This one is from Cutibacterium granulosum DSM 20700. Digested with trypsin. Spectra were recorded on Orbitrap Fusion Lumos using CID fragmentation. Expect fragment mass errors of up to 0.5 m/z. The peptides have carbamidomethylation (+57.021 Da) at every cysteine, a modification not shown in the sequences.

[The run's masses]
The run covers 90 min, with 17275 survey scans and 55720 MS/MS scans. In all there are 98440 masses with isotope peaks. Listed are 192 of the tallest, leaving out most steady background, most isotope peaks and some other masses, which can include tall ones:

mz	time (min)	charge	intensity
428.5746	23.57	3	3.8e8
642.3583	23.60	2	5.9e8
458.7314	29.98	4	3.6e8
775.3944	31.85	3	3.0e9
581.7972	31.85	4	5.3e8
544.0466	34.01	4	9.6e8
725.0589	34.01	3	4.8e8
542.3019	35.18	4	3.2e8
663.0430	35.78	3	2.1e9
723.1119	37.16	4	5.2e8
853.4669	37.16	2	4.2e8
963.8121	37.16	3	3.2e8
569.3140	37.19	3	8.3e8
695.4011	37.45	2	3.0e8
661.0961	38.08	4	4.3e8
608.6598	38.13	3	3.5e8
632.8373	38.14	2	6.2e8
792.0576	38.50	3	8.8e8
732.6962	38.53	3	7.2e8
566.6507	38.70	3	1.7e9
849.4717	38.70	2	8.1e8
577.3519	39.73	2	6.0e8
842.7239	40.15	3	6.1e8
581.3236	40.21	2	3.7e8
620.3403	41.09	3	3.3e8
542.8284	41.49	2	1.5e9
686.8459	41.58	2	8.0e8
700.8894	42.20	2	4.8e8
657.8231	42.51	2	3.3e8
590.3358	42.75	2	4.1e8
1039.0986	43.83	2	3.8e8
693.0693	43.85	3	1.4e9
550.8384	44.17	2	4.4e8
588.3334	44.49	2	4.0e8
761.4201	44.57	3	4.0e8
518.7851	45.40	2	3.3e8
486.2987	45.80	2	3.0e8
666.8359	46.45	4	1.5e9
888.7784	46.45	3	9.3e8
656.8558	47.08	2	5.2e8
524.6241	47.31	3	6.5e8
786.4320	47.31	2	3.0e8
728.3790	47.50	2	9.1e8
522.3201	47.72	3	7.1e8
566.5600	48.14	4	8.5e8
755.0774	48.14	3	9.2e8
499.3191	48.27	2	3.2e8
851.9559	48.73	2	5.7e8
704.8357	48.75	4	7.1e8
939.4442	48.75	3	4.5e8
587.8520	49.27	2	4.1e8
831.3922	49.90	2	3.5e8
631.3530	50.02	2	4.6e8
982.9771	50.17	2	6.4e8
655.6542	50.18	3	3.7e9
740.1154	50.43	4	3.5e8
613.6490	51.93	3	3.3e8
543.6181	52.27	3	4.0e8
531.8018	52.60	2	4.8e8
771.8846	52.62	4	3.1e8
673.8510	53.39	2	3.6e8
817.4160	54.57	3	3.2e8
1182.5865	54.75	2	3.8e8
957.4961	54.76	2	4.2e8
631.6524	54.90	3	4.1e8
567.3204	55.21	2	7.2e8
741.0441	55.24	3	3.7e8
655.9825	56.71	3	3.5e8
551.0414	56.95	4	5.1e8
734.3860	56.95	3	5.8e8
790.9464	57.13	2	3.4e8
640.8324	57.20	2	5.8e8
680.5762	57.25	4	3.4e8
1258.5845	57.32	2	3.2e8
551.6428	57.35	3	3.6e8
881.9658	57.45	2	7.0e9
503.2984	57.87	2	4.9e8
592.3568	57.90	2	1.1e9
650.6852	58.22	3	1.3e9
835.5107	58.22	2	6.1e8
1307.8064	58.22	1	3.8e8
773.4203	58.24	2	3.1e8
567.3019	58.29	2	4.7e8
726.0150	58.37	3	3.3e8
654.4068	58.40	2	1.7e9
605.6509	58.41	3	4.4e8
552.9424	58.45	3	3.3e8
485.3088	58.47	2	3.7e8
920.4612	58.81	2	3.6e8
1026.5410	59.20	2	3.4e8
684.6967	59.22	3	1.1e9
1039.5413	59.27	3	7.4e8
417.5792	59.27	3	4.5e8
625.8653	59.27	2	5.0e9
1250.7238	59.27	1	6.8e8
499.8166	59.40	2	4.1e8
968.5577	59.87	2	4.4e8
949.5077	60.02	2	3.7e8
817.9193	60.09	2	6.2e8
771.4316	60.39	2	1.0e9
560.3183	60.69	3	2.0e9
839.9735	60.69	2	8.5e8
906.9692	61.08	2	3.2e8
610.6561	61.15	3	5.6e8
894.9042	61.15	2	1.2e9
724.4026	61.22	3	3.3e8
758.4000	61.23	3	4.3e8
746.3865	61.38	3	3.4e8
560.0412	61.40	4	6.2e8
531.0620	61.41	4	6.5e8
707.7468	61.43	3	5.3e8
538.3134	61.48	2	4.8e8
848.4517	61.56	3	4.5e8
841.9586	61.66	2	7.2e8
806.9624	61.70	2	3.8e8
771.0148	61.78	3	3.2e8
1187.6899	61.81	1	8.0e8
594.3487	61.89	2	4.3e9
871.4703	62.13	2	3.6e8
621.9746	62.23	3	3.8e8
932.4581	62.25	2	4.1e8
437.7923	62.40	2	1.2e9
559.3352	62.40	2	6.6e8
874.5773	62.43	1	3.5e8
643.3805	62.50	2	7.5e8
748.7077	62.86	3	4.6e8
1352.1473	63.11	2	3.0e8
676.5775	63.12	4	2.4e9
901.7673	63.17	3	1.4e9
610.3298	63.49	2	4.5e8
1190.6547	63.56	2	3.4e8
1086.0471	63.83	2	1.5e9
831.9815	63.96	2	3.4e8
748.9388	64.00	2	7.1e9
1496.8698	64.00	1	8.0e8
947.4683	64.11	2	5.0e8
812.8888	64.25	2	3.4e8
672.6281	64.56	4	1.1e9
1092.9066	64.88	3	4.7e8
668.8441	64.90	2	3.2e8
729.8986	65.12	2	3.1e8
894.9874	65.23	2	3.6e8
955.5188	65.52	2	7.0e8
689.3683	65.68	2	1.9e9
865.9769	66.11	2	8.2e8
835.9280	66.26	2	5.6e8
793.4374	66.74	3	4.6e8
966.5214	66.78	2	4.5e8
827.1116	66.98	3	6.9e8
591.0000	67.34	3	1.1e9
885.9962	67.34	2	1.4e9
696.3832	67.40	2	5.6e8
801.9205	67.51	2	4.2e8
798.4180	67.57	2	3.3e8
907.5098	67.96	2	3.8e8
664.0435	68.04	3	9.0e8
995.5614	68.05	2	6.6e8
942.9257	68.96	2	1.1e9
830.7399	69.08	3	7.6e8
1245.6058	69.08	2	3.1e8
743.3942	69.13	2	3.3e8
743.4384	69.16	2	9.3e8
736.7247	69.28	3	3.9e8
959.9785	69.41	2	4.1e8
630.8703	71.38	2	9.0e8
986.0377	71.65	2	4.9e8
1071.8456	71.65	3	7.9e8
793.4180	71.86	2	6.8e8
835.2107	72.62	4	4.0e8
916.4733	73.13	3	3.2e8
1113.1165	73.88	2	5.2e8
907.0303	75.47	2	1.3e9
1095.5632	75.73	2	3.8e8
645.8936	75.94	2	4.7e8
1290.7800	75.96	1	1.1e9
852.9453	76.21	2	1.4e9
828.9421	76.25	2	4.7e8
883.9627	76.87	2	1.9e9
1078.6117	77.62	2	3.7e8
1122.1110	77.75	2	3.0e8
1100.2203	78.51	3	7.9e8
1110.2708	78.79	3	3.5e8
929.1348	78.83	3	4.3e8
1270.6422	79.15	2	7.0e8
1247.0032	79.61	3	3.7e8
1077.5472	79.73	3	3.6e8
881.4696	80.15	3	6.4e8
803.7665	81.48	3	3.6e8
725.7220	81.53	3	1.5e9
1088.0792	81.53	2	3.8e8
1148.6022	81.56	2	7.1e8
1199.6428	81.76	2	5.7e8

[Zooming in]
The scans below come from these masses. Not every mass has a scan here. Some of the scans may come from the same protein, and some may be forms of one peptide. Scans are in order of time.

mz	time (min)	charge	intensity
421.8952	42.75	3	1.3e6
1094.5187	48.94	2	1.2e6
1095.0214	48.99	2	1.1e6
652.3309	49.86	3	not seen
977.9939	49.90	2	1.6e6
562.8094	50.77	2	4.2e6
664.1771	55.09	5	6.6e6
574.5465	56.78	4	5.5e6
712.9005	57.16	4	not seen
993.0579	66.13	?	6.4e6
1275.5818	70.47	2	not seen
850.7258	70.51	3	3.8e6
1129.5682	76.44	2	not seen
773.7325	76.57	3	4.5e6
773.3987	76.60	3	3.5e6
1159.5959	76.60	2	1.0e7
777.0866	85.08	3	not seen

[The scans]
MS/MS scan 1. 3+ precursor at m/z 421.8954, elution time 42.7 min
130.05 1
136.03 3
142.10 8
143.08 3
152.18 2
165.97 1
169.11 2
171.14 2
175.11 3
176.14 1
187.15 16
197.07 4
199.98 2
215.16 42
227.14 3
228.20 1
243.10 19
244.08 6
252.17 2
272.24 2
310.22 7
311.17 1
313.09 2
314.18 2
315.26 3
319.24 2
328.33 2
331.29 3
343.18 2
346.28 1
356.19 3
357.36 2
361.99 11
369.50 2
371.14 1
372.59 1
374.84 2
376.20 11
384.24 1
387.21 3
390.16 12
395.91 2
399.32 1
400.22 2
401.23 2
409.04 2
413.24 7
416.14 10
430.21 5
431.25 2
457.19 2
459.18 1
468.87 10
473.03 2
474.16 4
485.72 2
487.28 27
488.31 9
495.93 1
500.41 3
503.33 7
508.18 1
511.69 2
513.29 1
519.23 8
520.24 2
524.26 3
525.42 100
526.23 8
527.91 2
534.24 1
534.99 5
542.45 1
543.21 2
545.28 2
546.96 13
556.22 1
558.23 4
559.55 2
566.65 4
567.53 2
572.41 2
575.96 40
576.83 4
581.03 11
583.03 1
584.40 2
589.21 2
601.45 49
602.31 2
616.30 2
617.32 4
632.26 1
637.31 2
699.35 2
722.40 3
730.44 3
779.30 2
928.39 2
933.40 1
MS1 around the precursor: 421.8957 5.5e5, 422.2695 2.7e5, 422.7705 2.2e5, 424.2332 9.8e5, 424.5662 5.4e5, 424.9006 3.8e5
Sequences that fit: {"ITLVDFEDRR": "moderate, 80%", "anything else": "very weak, 20%"}
Peak labels: 525.42 is y(8)++; 215.16 is b(2); 575.96 is y(9)++; 187.15 is a(2); 361.99 is y(5)++; 416.14 is precursor-H2O+++; 468.87 is y(7)++; 310.22 is b(3)-H2O; 197.07 is b(2)-H2O; 558.23 is y(4)-NH3; 524.26 is b(5)-H2O; 331.29 is y(2); 722.40 is y(5); 175.11 is y(1)

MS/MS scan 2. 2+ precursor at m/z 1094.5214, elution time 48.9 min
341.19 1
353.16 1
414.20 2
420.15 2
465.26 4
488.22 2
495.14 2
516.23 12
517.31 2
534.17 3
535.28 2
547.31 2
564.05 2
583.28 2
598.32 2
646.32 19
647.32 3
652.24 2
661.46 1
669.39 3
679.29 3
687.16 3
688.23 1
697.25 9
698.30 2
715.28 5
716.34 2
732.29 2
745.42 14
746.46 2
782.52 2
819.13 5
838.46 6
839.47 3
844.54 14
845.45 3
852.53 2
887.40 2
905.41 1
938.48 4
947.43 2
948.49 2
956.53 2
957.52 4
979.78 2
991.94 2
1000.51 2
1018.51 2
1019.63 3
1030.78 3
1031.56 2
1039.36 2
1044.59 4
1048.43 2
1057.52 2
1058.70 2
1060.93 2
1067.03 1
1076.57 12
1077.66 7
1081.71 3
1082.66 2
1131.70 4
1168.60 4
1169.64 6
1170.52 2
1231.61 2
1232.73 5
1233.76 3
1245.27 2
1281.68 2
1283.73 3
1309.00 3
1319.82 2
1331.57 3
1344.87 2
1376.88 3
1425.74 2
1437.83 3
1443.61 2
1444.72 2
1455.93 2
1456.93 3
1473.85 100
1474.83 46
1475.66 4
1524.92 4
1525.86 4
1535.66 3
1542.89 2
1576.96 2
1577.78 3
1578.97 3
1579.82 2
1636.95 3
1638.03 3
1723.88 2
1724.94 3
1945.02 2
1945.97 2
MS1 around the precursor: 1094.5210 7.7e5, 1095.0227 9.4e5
Sequences that fit: {"YSVDSYPGSTSSIVVGSEEPK": "very strong, 99%"}
Peak labels: 1473.85 is y(15); 1474.83 is y(15) iso1; 646.32 is y(6); 844.54 is y(8); 745.42 is y(7); 697.25 is b(6)-H2O; 819.13 is y(16)++; 715.28 is b(6); 1232.73 is y(12); 1131.70 is y(11); 957.52 is y(9); 1524.92 is b(15)-H2O; 938.48 is b(9)-H2O; 1044.59 is y(10); 1525.86 is b(15)-H2O iso1; 465.26 is b(4); 845.45 is y(8) iso1; 534.17 is b(5)-H2O; 1636.95 is y(16); 1233.76 is y(12) iso1; 1638.03 is y(16) iso1; 1376.88 is y(14); 647.32 is y(6) iso1; 1319.82 is y(13); 1945.02 is b(19); 1443.61 is b(14); 746.46 is y(7) iso1; 698.30 is b(6)-H2O iso1; 1945.97 is b(19) iso1; 716.34 is b(6) iso1; 1444.72 is b(14) iso1

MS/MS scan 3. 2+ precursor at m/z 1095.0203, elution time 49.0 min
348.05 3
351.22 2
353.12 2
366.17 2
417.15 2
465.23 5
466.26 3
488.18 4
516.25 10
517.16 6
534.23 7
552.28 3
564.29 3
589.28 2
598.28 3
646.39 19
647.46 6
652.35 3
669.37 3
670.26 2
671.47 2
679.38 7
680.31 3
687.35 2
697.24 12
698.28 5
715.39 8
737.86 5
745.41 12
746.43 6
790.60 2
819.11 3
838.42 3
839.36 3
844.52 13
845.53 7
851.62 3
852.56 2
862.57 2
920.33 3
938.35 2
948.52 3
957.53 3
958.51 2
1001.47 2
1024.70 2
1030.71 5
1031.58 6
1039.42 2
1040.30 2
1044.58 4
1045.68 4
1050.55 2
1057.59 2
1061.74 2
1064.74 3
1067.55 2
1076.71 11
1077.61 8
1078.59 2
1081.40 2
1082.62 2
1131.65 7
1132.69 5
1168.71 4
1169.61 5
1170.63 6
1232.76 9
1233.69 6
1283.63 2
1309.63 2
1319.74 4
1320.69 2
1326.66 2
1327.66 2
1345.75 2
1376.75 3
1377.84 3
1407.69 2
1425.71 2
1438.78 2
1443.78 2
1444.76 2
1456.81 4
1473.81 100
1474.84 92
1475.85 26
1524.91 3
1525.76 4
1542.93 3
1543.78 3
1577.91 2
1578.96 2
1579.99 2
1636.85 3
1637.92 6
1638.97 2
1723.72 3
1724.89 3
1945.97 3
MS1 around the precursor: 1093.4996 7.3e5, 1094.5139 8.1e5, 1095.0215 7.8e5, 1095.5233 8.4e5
Sequences that fit: {"YSVDSYPGSTSSIVVGSEEPK with an M+1 precursor": "very strong, 99%"}
Peak labels: 1473.81 is y(15); 1474.84 is y(15) iso1; 646.39 is y(6); 844.52 is y(8); 745.41 is y(7); 697.24 is b(6)-H2O; 1232.76 is y(12); 715.39 is b(6); 1131.65 is y(11); 845.53 is y(8) iso1; 534.23 is b(5)-H2O; 647.46 is y(6) iso1; 1233.69 is y(12) iso1; 746.43 is y(7) iso1; 698.28 is b(6)-H2O iso1; 1132.69 is y(11) iso1; 465.23 is b(4); 1456.81 is y(15)-NH3; 1319.74 is y(13); 1044.58 is y(10); 1376.75 is y(14); 1542.93 is b(15); 552.28 is b(5); 1377.84 is y(14) iso1; 1636.85 is y(16); 1524.91 is b(15)-H2O; 1543.78 is b(15) iso1; 957.53 is y(9); 819.11 is y(16)++; 1425.71 is b(14)-H2O; 1326.66 is b(13)-H2O; 589.28 is y(5); 1320.69 is y(13) iso1; 1443.78 is b(14); 1444.76 is b(14) iso1; 958.51 is y(9) iso1; 1057.59 is b(10)

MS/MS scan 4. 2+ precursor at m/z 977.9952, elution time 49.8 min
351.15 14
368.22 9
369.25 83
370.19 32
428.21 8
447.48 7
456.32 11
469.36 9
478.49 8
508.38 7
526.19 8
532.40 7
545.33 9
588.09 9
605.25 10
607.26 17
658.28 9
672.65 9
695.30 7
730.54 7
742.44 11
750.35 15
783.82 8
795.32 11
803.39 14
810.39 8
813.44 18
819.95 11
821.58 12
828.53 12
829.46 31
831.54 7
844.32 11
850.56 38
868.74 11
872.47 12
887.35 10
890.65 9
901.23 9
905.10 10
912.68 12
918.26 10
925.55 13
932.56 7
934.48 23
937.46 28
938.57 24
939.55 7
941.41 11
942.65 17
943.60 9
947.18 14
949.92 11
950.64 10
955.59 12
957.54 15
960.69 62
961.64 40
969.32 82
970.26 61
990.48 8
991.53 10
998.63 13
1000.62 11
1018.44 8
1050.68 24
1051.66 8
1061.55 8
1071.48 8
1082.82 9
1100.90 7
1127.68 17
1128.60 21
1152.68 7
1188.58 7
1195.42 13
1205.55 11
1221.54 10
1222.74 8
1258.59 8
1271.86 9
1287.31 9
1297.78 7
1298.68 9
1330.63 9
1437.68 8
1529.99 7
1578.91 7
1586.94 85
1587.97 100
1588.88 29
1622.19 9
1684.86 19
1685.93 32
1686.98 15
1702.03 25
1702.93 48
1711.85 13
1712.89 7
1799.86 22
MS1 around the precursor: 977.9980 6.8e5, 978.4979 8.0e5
Sequences that fit: {"RPDGAVTAVMEVAAGGRPNS": "very strong, 99%"}
Peak labels: 1587.97 is y(17) iso1; 1586.94 is y(17); 369.25 is b(3); 969.32 is precursor-H2O++; 850.56 is b(9)-NH3; 1702.03 is y(18); 1684.86 is y(18)-NH3; 1127.68 is b(11); 957.54 is y(10); 351.15 is b(3)-H2O; 998.63 is b(10); 828.53 is y(9); 868.74 is b(18)++; 456.32 is y(4)-NH3; 469.36 is a(5); 658.28 is y(7); 810.39 is y(9)-H2O; 1258.59 is y(13); 1071.48 is y(11)-NH3; 1529.99 is y(16); 1297.78 is b(13)

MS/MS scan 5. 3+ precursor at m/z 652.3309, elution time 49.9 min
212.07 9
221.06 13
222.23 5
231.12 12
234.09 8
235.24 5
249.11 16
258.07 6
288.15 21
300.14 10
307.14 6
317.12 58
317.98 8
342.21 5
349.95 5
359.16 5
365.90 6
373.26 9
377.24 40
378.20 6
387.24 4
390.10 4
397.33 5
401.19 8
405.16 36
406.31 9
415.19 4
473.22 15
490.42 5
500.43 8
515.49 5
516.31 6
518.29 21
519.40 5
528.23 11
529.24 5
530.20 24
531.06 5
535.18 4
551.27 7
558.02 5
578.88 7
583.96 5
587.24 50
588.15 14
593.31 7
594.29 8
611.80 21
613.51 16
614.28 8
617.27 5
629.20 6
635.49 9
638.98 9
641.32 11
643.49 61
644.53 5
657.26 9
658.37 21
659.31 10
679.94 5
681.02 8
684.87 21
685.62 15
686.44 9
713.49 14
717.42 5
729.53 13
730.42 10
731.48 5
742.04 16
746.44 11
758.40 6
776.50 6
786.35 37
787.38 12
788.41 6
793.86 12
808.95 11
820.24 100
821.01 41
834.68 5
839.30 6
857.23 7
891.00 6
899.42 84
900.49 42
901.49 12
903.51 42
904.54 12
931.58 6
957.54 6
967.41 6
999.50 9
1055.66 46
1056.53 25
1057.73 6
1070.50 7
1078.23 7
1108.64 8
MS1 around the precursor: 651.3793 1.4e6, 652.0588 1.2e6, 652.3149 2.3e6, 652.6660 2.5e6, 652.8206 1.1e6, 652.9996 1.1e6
Sequences that fit: {"RPDGAVTAVMEVAAGGRPNS": "very strong, 98%"}
Peak labels: 820.24 is b(17)++; 317.12 is y(3); 587.24 is y(6); 530.20 is y(5); 684.87 is b(14)++; 658.37 is y(7); 742.04 is b(16)++; 249.11 is b(5)++; 473.22 is y(4); 713.49 is b(15)++; 588.15 is y(6) iso1; 793.86 is y(17)++; 641.32 is y(7)-NH3; 659.31 is y(7) iso1; 300.14 is y(3)-NH3; 594.29 is y(12)++; 1070.50 is y(11)-H2O; 957.54 is y(10); 531.06 is y(5) iso1

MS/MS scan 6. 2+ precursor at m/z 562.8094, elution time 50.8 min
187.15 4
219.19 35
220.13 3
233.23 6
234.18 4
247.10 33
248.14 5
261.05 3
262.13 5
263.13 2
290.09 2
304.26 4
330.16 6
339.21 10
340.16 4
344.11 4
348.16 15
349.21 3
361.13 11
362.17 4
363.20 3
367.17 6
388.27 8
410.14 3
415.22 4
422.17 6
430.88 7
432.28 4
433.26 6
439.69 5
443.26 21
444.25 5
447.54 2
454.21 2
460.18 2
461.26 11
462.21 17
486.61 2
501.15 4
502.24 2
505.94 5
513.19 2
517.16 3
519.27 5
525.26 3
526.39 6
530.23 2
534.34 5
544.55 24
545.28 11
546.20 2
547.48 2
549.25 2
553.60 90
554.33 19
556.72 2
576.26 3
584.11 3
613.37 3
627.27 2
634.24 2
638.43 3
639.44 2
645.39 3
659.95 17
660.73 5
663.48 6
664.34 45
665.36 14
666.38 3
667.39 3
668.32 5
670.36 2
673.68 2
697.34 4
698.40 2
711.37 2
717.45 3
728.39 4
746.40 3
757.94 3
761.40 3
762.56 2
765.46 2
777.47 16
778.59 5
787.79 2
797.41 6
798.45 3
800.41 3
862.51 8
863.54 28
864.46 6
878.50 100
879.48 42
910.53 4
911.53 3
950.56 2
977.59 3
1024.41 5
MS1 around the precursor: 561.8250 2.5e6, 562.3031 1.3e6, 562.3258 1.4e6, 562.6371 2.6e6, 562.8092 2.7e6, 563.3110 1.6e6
Sequences that fit: {"FVTLTTTWR": "very strong, 99%"}
Peak labels: 878.50 is y(7); 553.60 is precursor-H2O++; 664.34 is y(5); 879.48 is y(7) iso1; 219.19 is a(2); 247.10 is b(2); 443.26 is b(4)-H2O; 462.21 is y(3); 777.47 is y(6); 348.16 is b(3); 665.36 is y(5) iso1; 461.26 is b(4); 545.28 is y(4)-H2O; 361.13 is y(2); 330.16 is b(3)-H2O; 778.59 is y(6) iso1; 344.11 is y(2)-NH3; 645.39 is b(6)-H2O; 977.59 is y(8); 746.40 is b(7)-H2O; 950.56 is b(8)

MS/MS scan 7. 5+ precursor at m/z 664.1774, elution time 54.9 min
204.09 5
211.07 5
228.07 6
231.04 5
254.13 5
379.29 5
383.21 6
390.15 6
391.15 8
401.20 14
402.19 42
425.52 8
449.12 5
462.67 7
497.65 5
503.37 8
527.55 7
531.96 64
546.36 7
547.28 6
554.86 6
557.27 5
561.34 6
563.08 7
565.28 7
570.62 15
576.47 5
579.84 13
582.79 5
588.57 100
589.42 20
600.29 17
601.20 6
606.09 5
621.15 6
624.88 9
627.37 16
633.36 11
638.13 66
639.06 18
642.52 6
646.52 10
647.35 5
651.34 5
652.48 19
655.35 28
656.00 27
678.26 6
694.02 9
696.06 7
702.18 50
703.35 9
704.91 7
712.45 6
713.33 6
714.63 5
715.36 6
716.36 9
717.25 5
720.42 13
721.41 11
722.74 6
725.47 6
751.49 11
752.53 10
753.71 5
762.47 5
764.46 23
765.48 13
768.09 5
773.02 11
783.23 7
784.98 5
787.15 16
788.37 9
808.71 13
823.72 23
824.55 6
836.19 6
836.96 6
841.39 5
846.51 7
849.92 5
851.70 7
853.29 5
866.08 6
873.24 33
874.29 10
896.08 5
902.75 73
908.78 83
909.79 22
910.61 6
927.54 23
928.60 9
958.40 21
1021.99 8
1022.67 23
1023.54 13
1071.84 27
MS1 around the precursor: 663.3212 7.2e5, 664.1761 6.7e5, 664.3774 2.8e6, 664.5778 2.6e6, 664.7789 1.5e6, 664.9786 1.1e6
Sequences that fit: {"ATVALLTEHGWRPVNVAVQVIGQRPHIAQR": "strong, 90%"}
Peak labels: 588.57 is y(10)++; 908.78 is b(17)++; 638.13 is y(11)++; 531.96 is y(9)++; 702.18 is y(12)++; 873.24 is b(16)++; 1071.84 is b(20)++; 823.72 is b(15)++; 958.40 is b(18)++; 652.48 is b(7)-H2O; 787.15 is y(14)++; 751.49 is y(13)++; 503.37 is y(8)++; 1021.99 is b(19)++; 254.13 is b(3)-H2O

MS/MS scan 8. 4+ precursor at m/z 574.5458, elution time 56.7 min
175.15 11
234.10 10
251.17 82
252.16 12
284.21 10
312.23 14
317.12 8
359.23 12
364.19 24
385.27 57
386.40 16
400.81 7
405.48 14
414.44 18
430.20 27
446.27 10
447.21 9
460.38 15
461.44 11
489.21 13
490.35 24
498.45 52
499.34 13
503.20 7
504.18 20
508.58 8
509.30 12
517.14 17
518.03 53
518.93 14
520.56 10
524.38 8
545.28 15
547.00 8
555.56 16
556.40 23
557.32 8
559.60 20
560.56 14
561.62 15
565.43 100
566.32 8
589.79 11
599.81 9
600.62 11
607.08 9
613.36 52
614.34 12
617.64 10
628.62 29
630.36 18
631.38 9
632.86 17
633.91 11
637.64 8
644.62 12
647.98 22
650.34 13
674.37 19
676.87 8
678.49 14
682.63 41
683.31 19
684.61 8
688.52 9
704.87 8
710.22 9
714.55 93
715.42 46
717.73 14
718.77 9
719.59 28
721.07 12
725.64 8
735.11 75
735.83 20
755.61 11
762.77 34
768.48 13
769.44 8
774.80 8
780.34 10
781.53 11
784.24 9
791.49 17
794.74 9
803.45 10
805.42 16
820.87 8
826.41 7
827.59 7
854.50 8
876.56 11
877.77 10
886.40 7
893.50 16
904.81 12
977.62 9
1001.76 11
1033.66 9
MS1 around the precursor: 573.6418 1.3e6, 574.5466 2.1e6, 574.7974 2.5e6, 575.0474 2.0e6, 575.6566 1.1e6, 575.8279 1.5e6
Sequences that fit: {"LHLCWGSWHGPHITDIPLR": "very strong, 99%"}
Peak labels: 714.55 is y(6); 251.17 is b(2); 735.11 is b(12)++; 385.27 is y(3); 498.45 is y(4); 613.36 is y(5); 715.42 is y(6) iso1; 682.63 is y(17)+++; 628.62 is y(11)++; 364.19 is b(3); 791.49 is b(13)++; 386.40 is y(3) iso1; 499.34 is y(4) iso1; 614.34 is y(5) iso1; 175.15 is y(1); 854.50 is b(7); 886.40 is y(15)++; 827.59 is y(7); 826.41 is a(7)

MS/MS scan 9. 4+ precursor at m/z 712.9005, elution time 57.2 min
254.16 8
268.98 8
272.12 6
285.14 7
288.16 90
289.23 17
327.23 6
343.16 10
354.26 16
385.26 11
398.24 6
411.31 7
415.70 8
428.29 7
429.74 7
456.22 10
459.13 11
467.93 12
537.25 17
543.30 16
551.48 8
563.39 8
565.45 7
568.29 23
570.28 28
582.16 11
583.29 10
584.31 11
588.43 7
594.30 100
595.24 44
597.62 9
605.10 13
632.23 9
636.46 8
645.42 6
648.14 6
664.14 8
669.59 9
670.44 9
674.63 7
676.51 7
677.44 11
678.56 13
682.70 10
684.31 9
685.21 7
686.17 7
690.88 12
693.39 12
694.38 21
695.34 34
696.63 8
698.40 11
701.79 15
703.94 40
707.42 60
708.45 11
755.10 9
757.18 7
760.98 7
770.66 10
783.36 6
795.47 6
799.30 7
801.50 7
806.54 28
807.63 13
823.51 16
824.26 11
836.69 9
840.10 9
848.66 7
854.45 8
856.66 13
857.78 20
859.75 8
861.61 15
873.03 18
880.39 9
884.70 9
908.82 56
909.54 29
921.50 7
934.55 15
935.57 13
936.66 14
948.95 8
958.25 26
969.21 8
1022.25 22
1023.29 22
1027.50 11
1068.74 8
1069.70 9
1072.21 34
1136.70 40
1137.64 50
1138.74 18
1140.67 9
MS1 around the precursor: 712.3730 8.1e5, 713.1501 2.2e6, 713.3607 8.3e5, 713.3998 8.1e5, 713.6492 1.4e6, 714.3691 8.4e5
Compared with scan 7, the neutral mass is about 468.28 Da lighter. Recurring here: scan 7's b(15)++, b(16)++, b(17)++, b(18)++ and b(19)++. Shifted by that mass, divided by the ion's charge: scan 7's y(12)++ to 467.93 (y(8)++ here).
Sequences that fit: {"ATVALLTEHGWRPVNVAVQVIGQRPH": "very strong, 99%"}
Peak labels: 594.30 is y(5); 707.42 is y(6); 908.82 is b(17)++; 595.24 is y(5) iso1; 806.54 is y(7); 958.25 is b(18)++; 1022.25 is b(19)++; 873.03 is b(16)++; 537.25 is y(4); 823.51 is b(15)++; 934.55 is y(8); 936.66 is b(9); 807.63 is y(7) iso1; 467.93 is y(8)++; 708.45 is y(6) iso1; 343.16 is b(4); 456.22 is b(5); 670.44 is b(7); 1140.67 is y(20)++; 254.16 is b(3)-H2O; 799.30 is b(8); 428.29 is a(5); 272.12 is b(3)

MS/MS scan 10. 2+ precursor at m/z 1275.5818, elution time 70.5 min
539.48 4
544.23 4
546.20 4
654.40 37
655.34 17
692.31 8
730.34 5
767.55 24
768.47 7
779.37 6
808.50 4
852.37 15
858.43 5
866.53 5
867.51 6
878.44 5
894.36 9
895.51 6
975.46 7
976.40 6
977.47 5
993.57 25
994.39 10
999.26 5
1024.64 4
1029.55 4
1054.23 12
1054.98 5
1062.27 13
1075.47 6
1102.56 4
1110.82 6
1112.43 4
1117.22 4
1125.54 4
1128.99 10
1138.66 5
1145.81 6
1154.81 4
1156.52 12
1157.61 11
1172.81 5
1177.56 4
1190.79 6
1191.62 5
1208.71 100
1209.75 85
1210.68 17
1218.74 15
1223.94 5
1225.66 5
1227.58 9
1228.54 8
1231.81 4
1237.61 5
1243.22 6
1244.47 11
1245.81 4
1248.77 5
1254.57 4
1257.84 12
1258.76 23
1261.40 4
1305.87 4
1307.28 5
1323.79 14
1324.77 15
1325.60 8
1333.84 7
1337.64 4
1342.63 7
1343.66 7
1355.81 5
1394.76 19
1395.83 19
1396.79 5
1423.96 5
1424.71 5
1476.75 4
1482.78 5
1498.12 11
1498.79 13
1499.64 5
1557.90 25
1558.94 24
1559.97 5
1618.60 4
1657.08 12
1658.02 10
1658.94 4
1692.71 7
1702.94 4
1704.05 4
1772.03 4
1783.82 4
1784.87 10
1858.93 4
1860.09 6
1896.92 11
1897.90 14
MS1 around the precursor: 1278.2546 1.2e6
Sequences that fit: {"DWQDFSDVYADPSSAVLPHSWK": "very strong, 99%"}
Peak labels: 1208.71 is y(11); 1209.75 is y(11) iso1; 654.40 is y(5); 993.57 is b(8); 1557.90 is y(14); 1558.94 is y(14) iso1; 767.55 is y(6); 1394.76 is y(13); 1395.83 is y(13) iso1; 655.34 is y(5) iso1; 1323.79 is y(12); 1897.90 is b(17) iso1; 1657.08 is y(15); 1156.52 is b(9); 1896.92 is b(17); 1157.61 is b(9) iso1; 1658.02 is y(15) iso1; 994.39 is b(8) iso1; 894.36 is b(7); 1227.58 is b(10); 1228.54 is b(10) iso1; 692.31 is b(5); 1342.63 is b(11); 975.46 is b(8)-H2O; 768.47 is y(6) iso1; 895.51 is b(7) iso1; 779.37 is b(6); 1190.79 is y(11)-H2O; 866.53 is y(7); 1138.66 is b(9)-H2O; 1858.93 is y(17); 1783.82 is b(16); 1772.03 is y(16); 1024.64 is y(9)

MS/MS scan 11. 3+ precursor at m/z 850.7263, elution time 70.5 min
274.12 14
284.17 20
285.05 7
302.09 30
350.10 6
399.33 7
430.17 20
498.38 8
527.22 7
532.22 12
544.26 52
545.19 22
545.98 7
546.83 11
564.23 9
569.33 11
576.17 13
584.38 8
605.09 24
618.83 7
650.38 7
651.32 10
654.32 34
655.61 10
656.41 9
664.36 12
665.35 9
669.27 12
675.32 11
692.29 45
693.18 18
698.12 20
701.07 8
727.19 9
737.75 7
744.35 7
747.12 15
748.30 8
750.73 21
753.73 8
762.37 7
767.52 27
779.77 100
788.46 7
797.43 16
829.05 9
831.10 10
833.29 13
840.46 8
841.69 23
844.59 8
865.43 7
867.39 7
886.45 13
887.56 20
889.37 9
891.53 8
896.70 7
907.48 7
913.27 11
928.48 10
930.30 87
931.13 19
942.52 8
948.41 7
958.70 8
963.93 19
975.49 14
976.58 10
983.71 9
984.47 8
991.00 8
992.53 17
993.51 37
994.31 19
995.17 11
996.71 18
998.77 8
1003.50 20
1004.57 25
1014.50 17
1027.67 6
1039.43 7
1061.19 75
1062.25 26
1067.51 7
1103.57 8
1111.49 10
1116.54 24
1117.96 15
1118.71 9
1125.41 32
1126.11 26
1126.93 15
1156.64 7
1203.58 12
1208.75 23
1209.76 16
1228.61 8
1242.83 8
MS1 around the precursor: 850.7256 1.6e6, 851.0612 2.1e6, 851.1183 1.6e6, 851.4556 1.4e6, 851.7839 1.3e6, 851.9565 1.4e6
The same neutral mass as scan 10, in a different charge state and at about the same time. The peaks in common include scan 10's b(5), b(8), y(5), y(6) and y(11).
Sequences that fit: {"DWQDFSDVYADPSSAVLPHSWK": "very strong, 99%"}
Peak labels: 779.77 is y(14)++; 930.30 is y(17)++; 1061.19 is y(19)++; 692.29 is b(5); 993.51 is b(8); 654.32 is y(5); 1125.41 is y(20)++; 302.09 is b(2); 767.52 is y(6); 605.09 is y(11)++; 1208.75 is y(11); 430.17 is b(3); 284.17 is b(2)-H2O; 698.12 is y(13)++; 1003.50 is y(18)++; 994.31 is b(8) iso1; 693.18 is b(5) iso1; 1209.76 is y(11) iso1; 274.12 is a(2); 886.45 is y(16)++; 1111.49 is y(10); 829.05 is y(15)++; 762.37 is b(6)-NH3; 527.22 is b(4)-H2O

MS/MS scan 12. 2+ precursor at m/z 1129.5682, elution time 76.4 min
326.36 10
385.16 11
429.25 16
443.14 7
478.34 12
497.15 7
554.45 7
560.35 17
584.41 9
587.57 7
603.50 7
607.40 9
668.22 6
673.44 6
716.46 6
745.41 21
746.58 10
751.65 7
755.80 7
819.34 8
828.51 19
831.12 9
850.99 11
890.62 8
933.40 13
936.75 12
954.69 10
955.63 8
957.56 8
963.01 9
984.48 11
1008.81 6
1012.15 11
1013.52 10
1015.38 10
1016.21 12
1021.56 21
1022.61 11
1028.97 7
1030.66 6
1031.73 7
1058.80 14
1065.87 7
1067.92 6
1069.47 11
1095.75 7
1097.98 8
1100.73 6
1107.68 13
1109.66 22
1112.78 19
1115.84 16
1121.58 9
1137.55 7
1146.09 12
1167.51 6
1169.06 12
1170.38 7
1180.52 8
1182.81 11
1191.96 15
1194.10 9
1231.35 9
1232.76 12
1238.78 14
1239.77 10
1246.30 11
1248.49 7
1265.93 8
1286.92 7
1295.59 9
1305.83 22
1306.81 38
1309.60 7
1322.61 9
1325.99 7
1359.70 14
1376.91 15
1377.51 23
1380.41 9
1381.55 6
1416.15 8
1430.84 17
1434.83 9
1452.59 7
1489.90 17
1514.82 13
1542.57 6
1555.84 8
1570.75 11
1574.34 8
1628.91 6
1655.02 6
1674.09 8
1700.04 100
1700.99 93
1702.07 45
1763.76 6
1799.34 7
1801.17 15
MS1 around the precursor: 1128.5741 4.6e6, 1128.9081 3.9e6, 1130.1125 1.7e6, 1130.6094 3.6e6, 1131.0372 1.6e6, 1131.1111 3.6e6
Sequences that fit: unknown

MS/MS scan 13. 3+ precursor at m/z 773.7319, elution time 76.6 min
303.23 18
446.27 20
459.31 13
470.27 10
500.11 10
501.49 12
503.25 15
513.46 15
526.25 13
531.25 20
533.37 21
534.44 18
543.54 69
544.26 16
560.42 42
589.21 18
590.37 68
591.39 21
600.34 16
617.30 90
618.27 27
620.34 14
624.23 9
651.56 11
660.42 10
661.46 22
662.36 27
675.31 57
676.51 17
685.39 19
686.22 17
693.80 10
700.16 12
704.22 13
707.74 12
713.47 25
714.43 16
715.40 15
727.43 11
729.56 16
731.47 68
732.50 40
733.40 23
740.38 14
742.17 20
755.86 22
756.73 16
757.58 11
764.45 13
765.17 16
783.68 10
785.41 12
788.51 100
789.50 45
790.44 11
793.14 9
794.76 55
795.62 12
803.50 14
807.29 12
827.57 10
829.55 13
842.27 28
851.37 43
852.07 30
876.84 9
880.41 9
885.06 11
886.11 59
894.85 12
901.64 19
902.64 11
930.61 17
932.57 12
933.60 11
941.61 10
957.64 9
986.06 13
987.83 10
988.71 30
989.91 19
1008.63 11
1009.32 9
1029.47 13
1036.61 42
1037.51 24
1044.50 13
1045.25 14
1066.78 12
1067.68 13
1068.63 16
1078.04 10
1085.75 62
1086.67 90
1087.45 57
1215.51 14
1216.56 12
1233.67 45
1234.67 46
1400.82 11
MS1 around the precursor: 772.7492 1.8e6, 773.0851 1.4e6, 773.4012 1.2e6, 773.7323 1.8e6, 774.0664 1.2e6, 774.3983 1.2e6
Sequences that fit: {"VMTWVNPEEFPSLIDTVGGVK with an M+1 precursor": "strong, 95%"}
Peak labels: 788.51 is y(8); 1086.67 is b(20)++ or b(9); 543.54 is y(11)++; 731.47 is b(6); 1085.75 is y(11); 675.31 is y(7); 794.76 is y(15)++; 1233.67 is b(10); 789.50 is y(8) iso1; 851.37 is y(16)++; 560.42 is y(6); 732.50 is b(6) iso1; 988.71 is y(10); 713.47 is b(6)-H2O; 901.64 is y(9); 303.23 is y(3); 930.61 is b(16)++; 1068.63 is b(9)-H2O; 459.31 is y(5); 1008.63 is b(18)++; 902.64 is y(9) iso1; 957.64 is b(8)

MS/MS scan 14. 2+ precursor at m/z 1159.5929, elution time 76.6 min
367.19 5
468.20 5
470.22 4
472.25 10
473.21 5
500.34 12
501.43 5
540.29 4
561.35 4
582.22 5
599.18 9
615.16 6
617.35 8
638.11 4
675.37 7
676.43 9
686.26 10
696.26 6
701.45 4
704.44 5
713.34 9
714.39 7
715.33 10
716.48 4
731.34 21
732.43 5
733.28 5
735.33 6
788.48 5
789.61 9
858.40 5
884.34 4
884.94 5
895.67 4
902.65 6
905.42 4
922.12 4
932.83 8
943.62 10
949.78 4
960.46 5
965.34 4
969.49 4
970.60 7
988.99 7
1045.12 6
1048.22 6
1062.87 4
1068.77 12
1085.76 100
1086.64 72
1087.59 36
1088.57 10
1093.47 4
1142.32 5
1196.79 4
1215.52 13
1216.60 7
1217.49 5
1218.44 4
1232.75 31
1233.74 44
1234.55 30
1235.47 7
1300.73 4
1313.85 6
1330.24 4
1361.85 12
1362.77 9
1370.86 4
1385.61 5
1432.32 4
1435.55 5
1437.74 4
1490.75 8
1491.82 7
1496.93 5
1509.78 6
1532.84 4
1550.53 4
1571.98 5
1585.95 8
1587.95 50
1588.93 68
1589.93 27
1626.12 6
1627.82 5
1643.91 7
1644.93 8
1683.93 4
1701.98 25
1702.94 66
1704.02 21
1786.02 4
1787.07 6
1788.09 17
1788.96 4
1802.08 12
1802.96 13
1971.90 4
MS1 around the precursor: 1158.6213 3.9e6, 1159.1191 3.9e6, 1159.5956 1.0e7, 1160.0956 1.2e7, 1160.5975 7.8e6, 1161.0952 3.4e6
Sequences that fit: {"VMTWVNPEEFPSLIDTVGGVK": "strong, 90%"}
Peak labels: 1085.76 is y(11); 1587.95 is y(15); 1233.74 is b(10); 1232.75 is y(12); 1234.55 is b(10) iso1; 1701.98 is y(16); 731.34 is b(6); 1215.52 is b(10)-H2O; 1361.85 is y(13); 500.34 is b(4)-H2O; 1068.77 is y(11)-NH3 or b(9)-H2O; 713.34 is b(6)-H2O; 1362.77 is y(13) iso1; 1644.93 is b(14) iso1; 617.35 is b(5); 970.60 is y(10)-H2O; 675.37 is y(7); 1643.91 is b(14); 732.43 is b(6) iso1; 501.43 is b(4)-H2O iso1; 788.48 is y(8); 1683.93 is y(16)-H2O

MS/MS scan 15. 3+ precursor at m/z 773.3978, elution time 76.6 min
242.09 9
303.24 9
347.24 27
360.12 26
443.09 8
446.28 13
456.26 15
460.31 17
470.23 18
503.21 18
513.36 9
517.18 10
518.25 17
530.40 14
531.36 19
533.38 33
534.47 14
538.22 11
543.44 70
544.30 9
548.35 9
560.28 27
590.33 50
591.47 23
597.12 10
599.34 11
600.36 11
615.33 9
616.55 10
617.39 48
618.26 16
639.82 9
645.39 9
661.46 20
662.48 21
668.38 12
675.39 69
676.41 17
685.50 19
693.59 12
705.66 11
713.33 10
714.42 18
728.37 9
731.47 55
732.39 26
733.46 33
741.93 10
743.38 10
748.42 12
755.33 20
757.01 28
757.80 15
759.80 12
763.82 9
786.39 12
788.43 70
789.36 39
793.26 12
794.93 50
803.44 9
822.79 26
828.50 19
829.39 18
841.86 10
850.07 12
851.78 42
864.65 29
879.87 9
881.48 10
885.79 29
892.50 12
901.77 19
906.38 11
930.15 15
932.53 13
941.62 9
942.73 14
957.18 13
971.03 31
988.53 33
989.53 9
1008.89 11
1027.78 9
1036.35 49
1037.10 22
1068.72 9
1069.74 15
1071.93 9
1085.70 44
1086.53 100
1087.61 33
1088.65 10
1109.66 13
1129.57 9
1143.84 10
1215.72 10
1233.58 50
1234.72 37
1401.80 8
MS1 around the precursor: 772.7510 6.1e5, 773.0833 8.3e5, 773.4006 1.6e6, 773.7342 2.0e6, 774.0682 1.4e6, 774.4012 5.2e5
Same neutral mass as scan 14, at another charge and at about the same time. Shared peaks include scan 14's b(6), b(10), y(7), y(8) and y(11).
Sequences that fit: {"VMTWVNPEEFPSLIDTVGGVK": "very strong, 99%"}
Peak labels: 1086.53 is b(9) or b(20)++; 543.44 is y(11)++; 788.43 is y(8); 675.39 is y(7); 731.47 is b(6); 1233.58 is b(10); 1085.70 is y(11); 851.78 is y(16)++; 789.36 is y(8) iso1; 1234.72 is b(10) iso1; 988.53 is y(10); 971.03 is b(17)-H2O++; 560.28 is y(6); 360.12 is y(4); 732.39 is b(6) iso1; 1037.10 is b(19)++; 828.50 is b(7); 518.25 is b(4); 676.41 is y(7) iso1; 599.34 is b(5)-H2O; 713.33 is b(6)-H2O; 989.53 is y(10) iso1; 879.87 is b(15)++; 303.24 is y(3)

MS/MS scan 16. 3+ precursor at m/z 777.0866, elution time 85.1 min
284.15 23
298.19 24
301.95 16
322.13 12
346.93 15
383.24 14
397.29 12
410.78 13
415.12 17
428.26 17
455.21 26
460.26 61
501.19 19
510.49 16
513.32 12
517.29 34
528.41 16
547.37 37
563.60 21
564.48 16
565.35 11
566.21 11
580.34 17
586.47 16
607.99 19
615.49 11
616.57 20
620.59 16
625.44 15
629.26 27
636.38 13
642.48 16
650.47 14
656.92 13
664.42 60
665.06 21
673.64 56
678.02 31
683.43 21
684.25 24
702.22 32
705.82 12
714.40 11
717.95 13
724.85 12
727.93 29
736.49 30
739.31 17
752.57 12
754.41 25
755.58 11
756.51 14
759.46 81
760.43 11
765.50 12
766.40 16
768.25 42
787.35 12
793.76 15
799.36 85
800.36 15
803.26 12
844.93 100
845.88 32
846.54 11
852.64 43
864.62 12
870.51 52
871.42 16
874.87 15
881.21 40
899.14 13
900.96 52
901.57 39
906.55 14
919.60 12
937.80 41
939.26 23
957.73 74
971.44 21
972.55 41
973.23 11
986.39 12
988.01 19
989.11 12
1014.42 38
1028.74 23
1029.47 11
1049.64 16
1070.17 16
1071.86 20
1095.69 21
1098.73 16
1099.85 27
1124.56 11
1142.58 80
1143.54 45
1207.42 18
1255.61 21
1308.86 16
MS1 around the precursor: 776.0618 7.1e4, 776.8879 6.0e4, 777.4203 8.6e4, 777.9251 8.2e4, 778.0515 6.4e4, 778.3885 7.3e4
Sequences that fit: no confident match

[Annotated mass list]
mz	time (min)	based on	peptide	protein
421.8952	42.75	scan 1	ITLVDFEDRR (uncertain)	Methionine synthase (A0A9X5LU20), if the peptide is right
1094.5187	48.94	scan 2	YSVDSYPGSTSSIVVGSEEPK	Uncharacterized protein (A0A9X5LVJ8)
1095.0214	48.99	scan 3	YSVDSYPGSTSSIVVGSEEPK with an M+1 precursor	Uncharacterized protein (A0A9X5LVJ8)
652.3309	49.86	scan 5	RPDGAVTAVMEVAAGGRPNS	Uncharacterized protein (U1FCR2)
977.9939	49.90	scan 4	RPDGAVTAVMEVAAGGRPNS	Uncharacterized protein (U1FCR2)
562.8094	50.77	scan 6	FVTLTTTWR	Uncharacterized protein (U1FCR2)
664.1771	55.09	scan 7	ATVALLTEHGWRPVNVAVQVIGQRPHIAQR	ispF
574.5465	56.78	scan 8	LHLCWGSWHGPHITDIPLR	Methionine synthase (A0A9X5LU20)
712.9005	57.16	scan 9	ATVALLTEHGWRPVNVAVQVIGQRPH	ispF
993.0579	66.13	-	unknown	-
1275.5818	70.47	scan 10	DWQDFSDVYADPSSAVLPHSWK	Methionine synthase (A0A9X5LU20)
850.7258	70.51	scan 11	DWQDFSDVYADPSSAVLPHSWK	Methionine synthase (A0A9X5LU20)
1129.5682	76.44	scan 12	unknown	-
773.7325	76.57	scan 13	VMTWVNPEEFPSLIDTVGGVK with an M+1 precursor	Uncharacterized protein (A0A9X5LVJ8)
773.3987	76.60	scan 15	VMTWVNPEEFPSLIDTVGGVK	Uncharacterized protein (A0A9X5LVJ8)
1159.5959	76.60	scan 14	VMTWVNPEEFPSLIDTVGGVK	Uncharacterized protein (A0A9X5LVJ8)
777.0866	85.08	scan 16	unknown	-

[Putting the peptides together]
- Scans 2, 3, 13, 14 and 15: 2 peptides of Uncharacterized protein (L860_00320, A0A9X5LVJ8). These scans cover residues 73-114 of its 154 residues.
- Scans 4, 5 and 6: 2 peptides of Uncharacterized protein (H641_04769, U1FCR2). These scans cover residues 107-115 and 291-310 of its 310 residues.
- Scans 7 and 9: 2 peptides of 2-C-methyl-D-erythritol 2,4-cyclodiphosphate synthase (ispF, U1GFK7). These scans cover residues 103-132 of its 183 residues.
- Scans 8, 10 and 11: 2 peptides of Methionine synthase (L860_06400, A0A9X5LU20). These scans cover residues 112-133 and 276-294 of its 401 residues. Scan 1 may belong here too.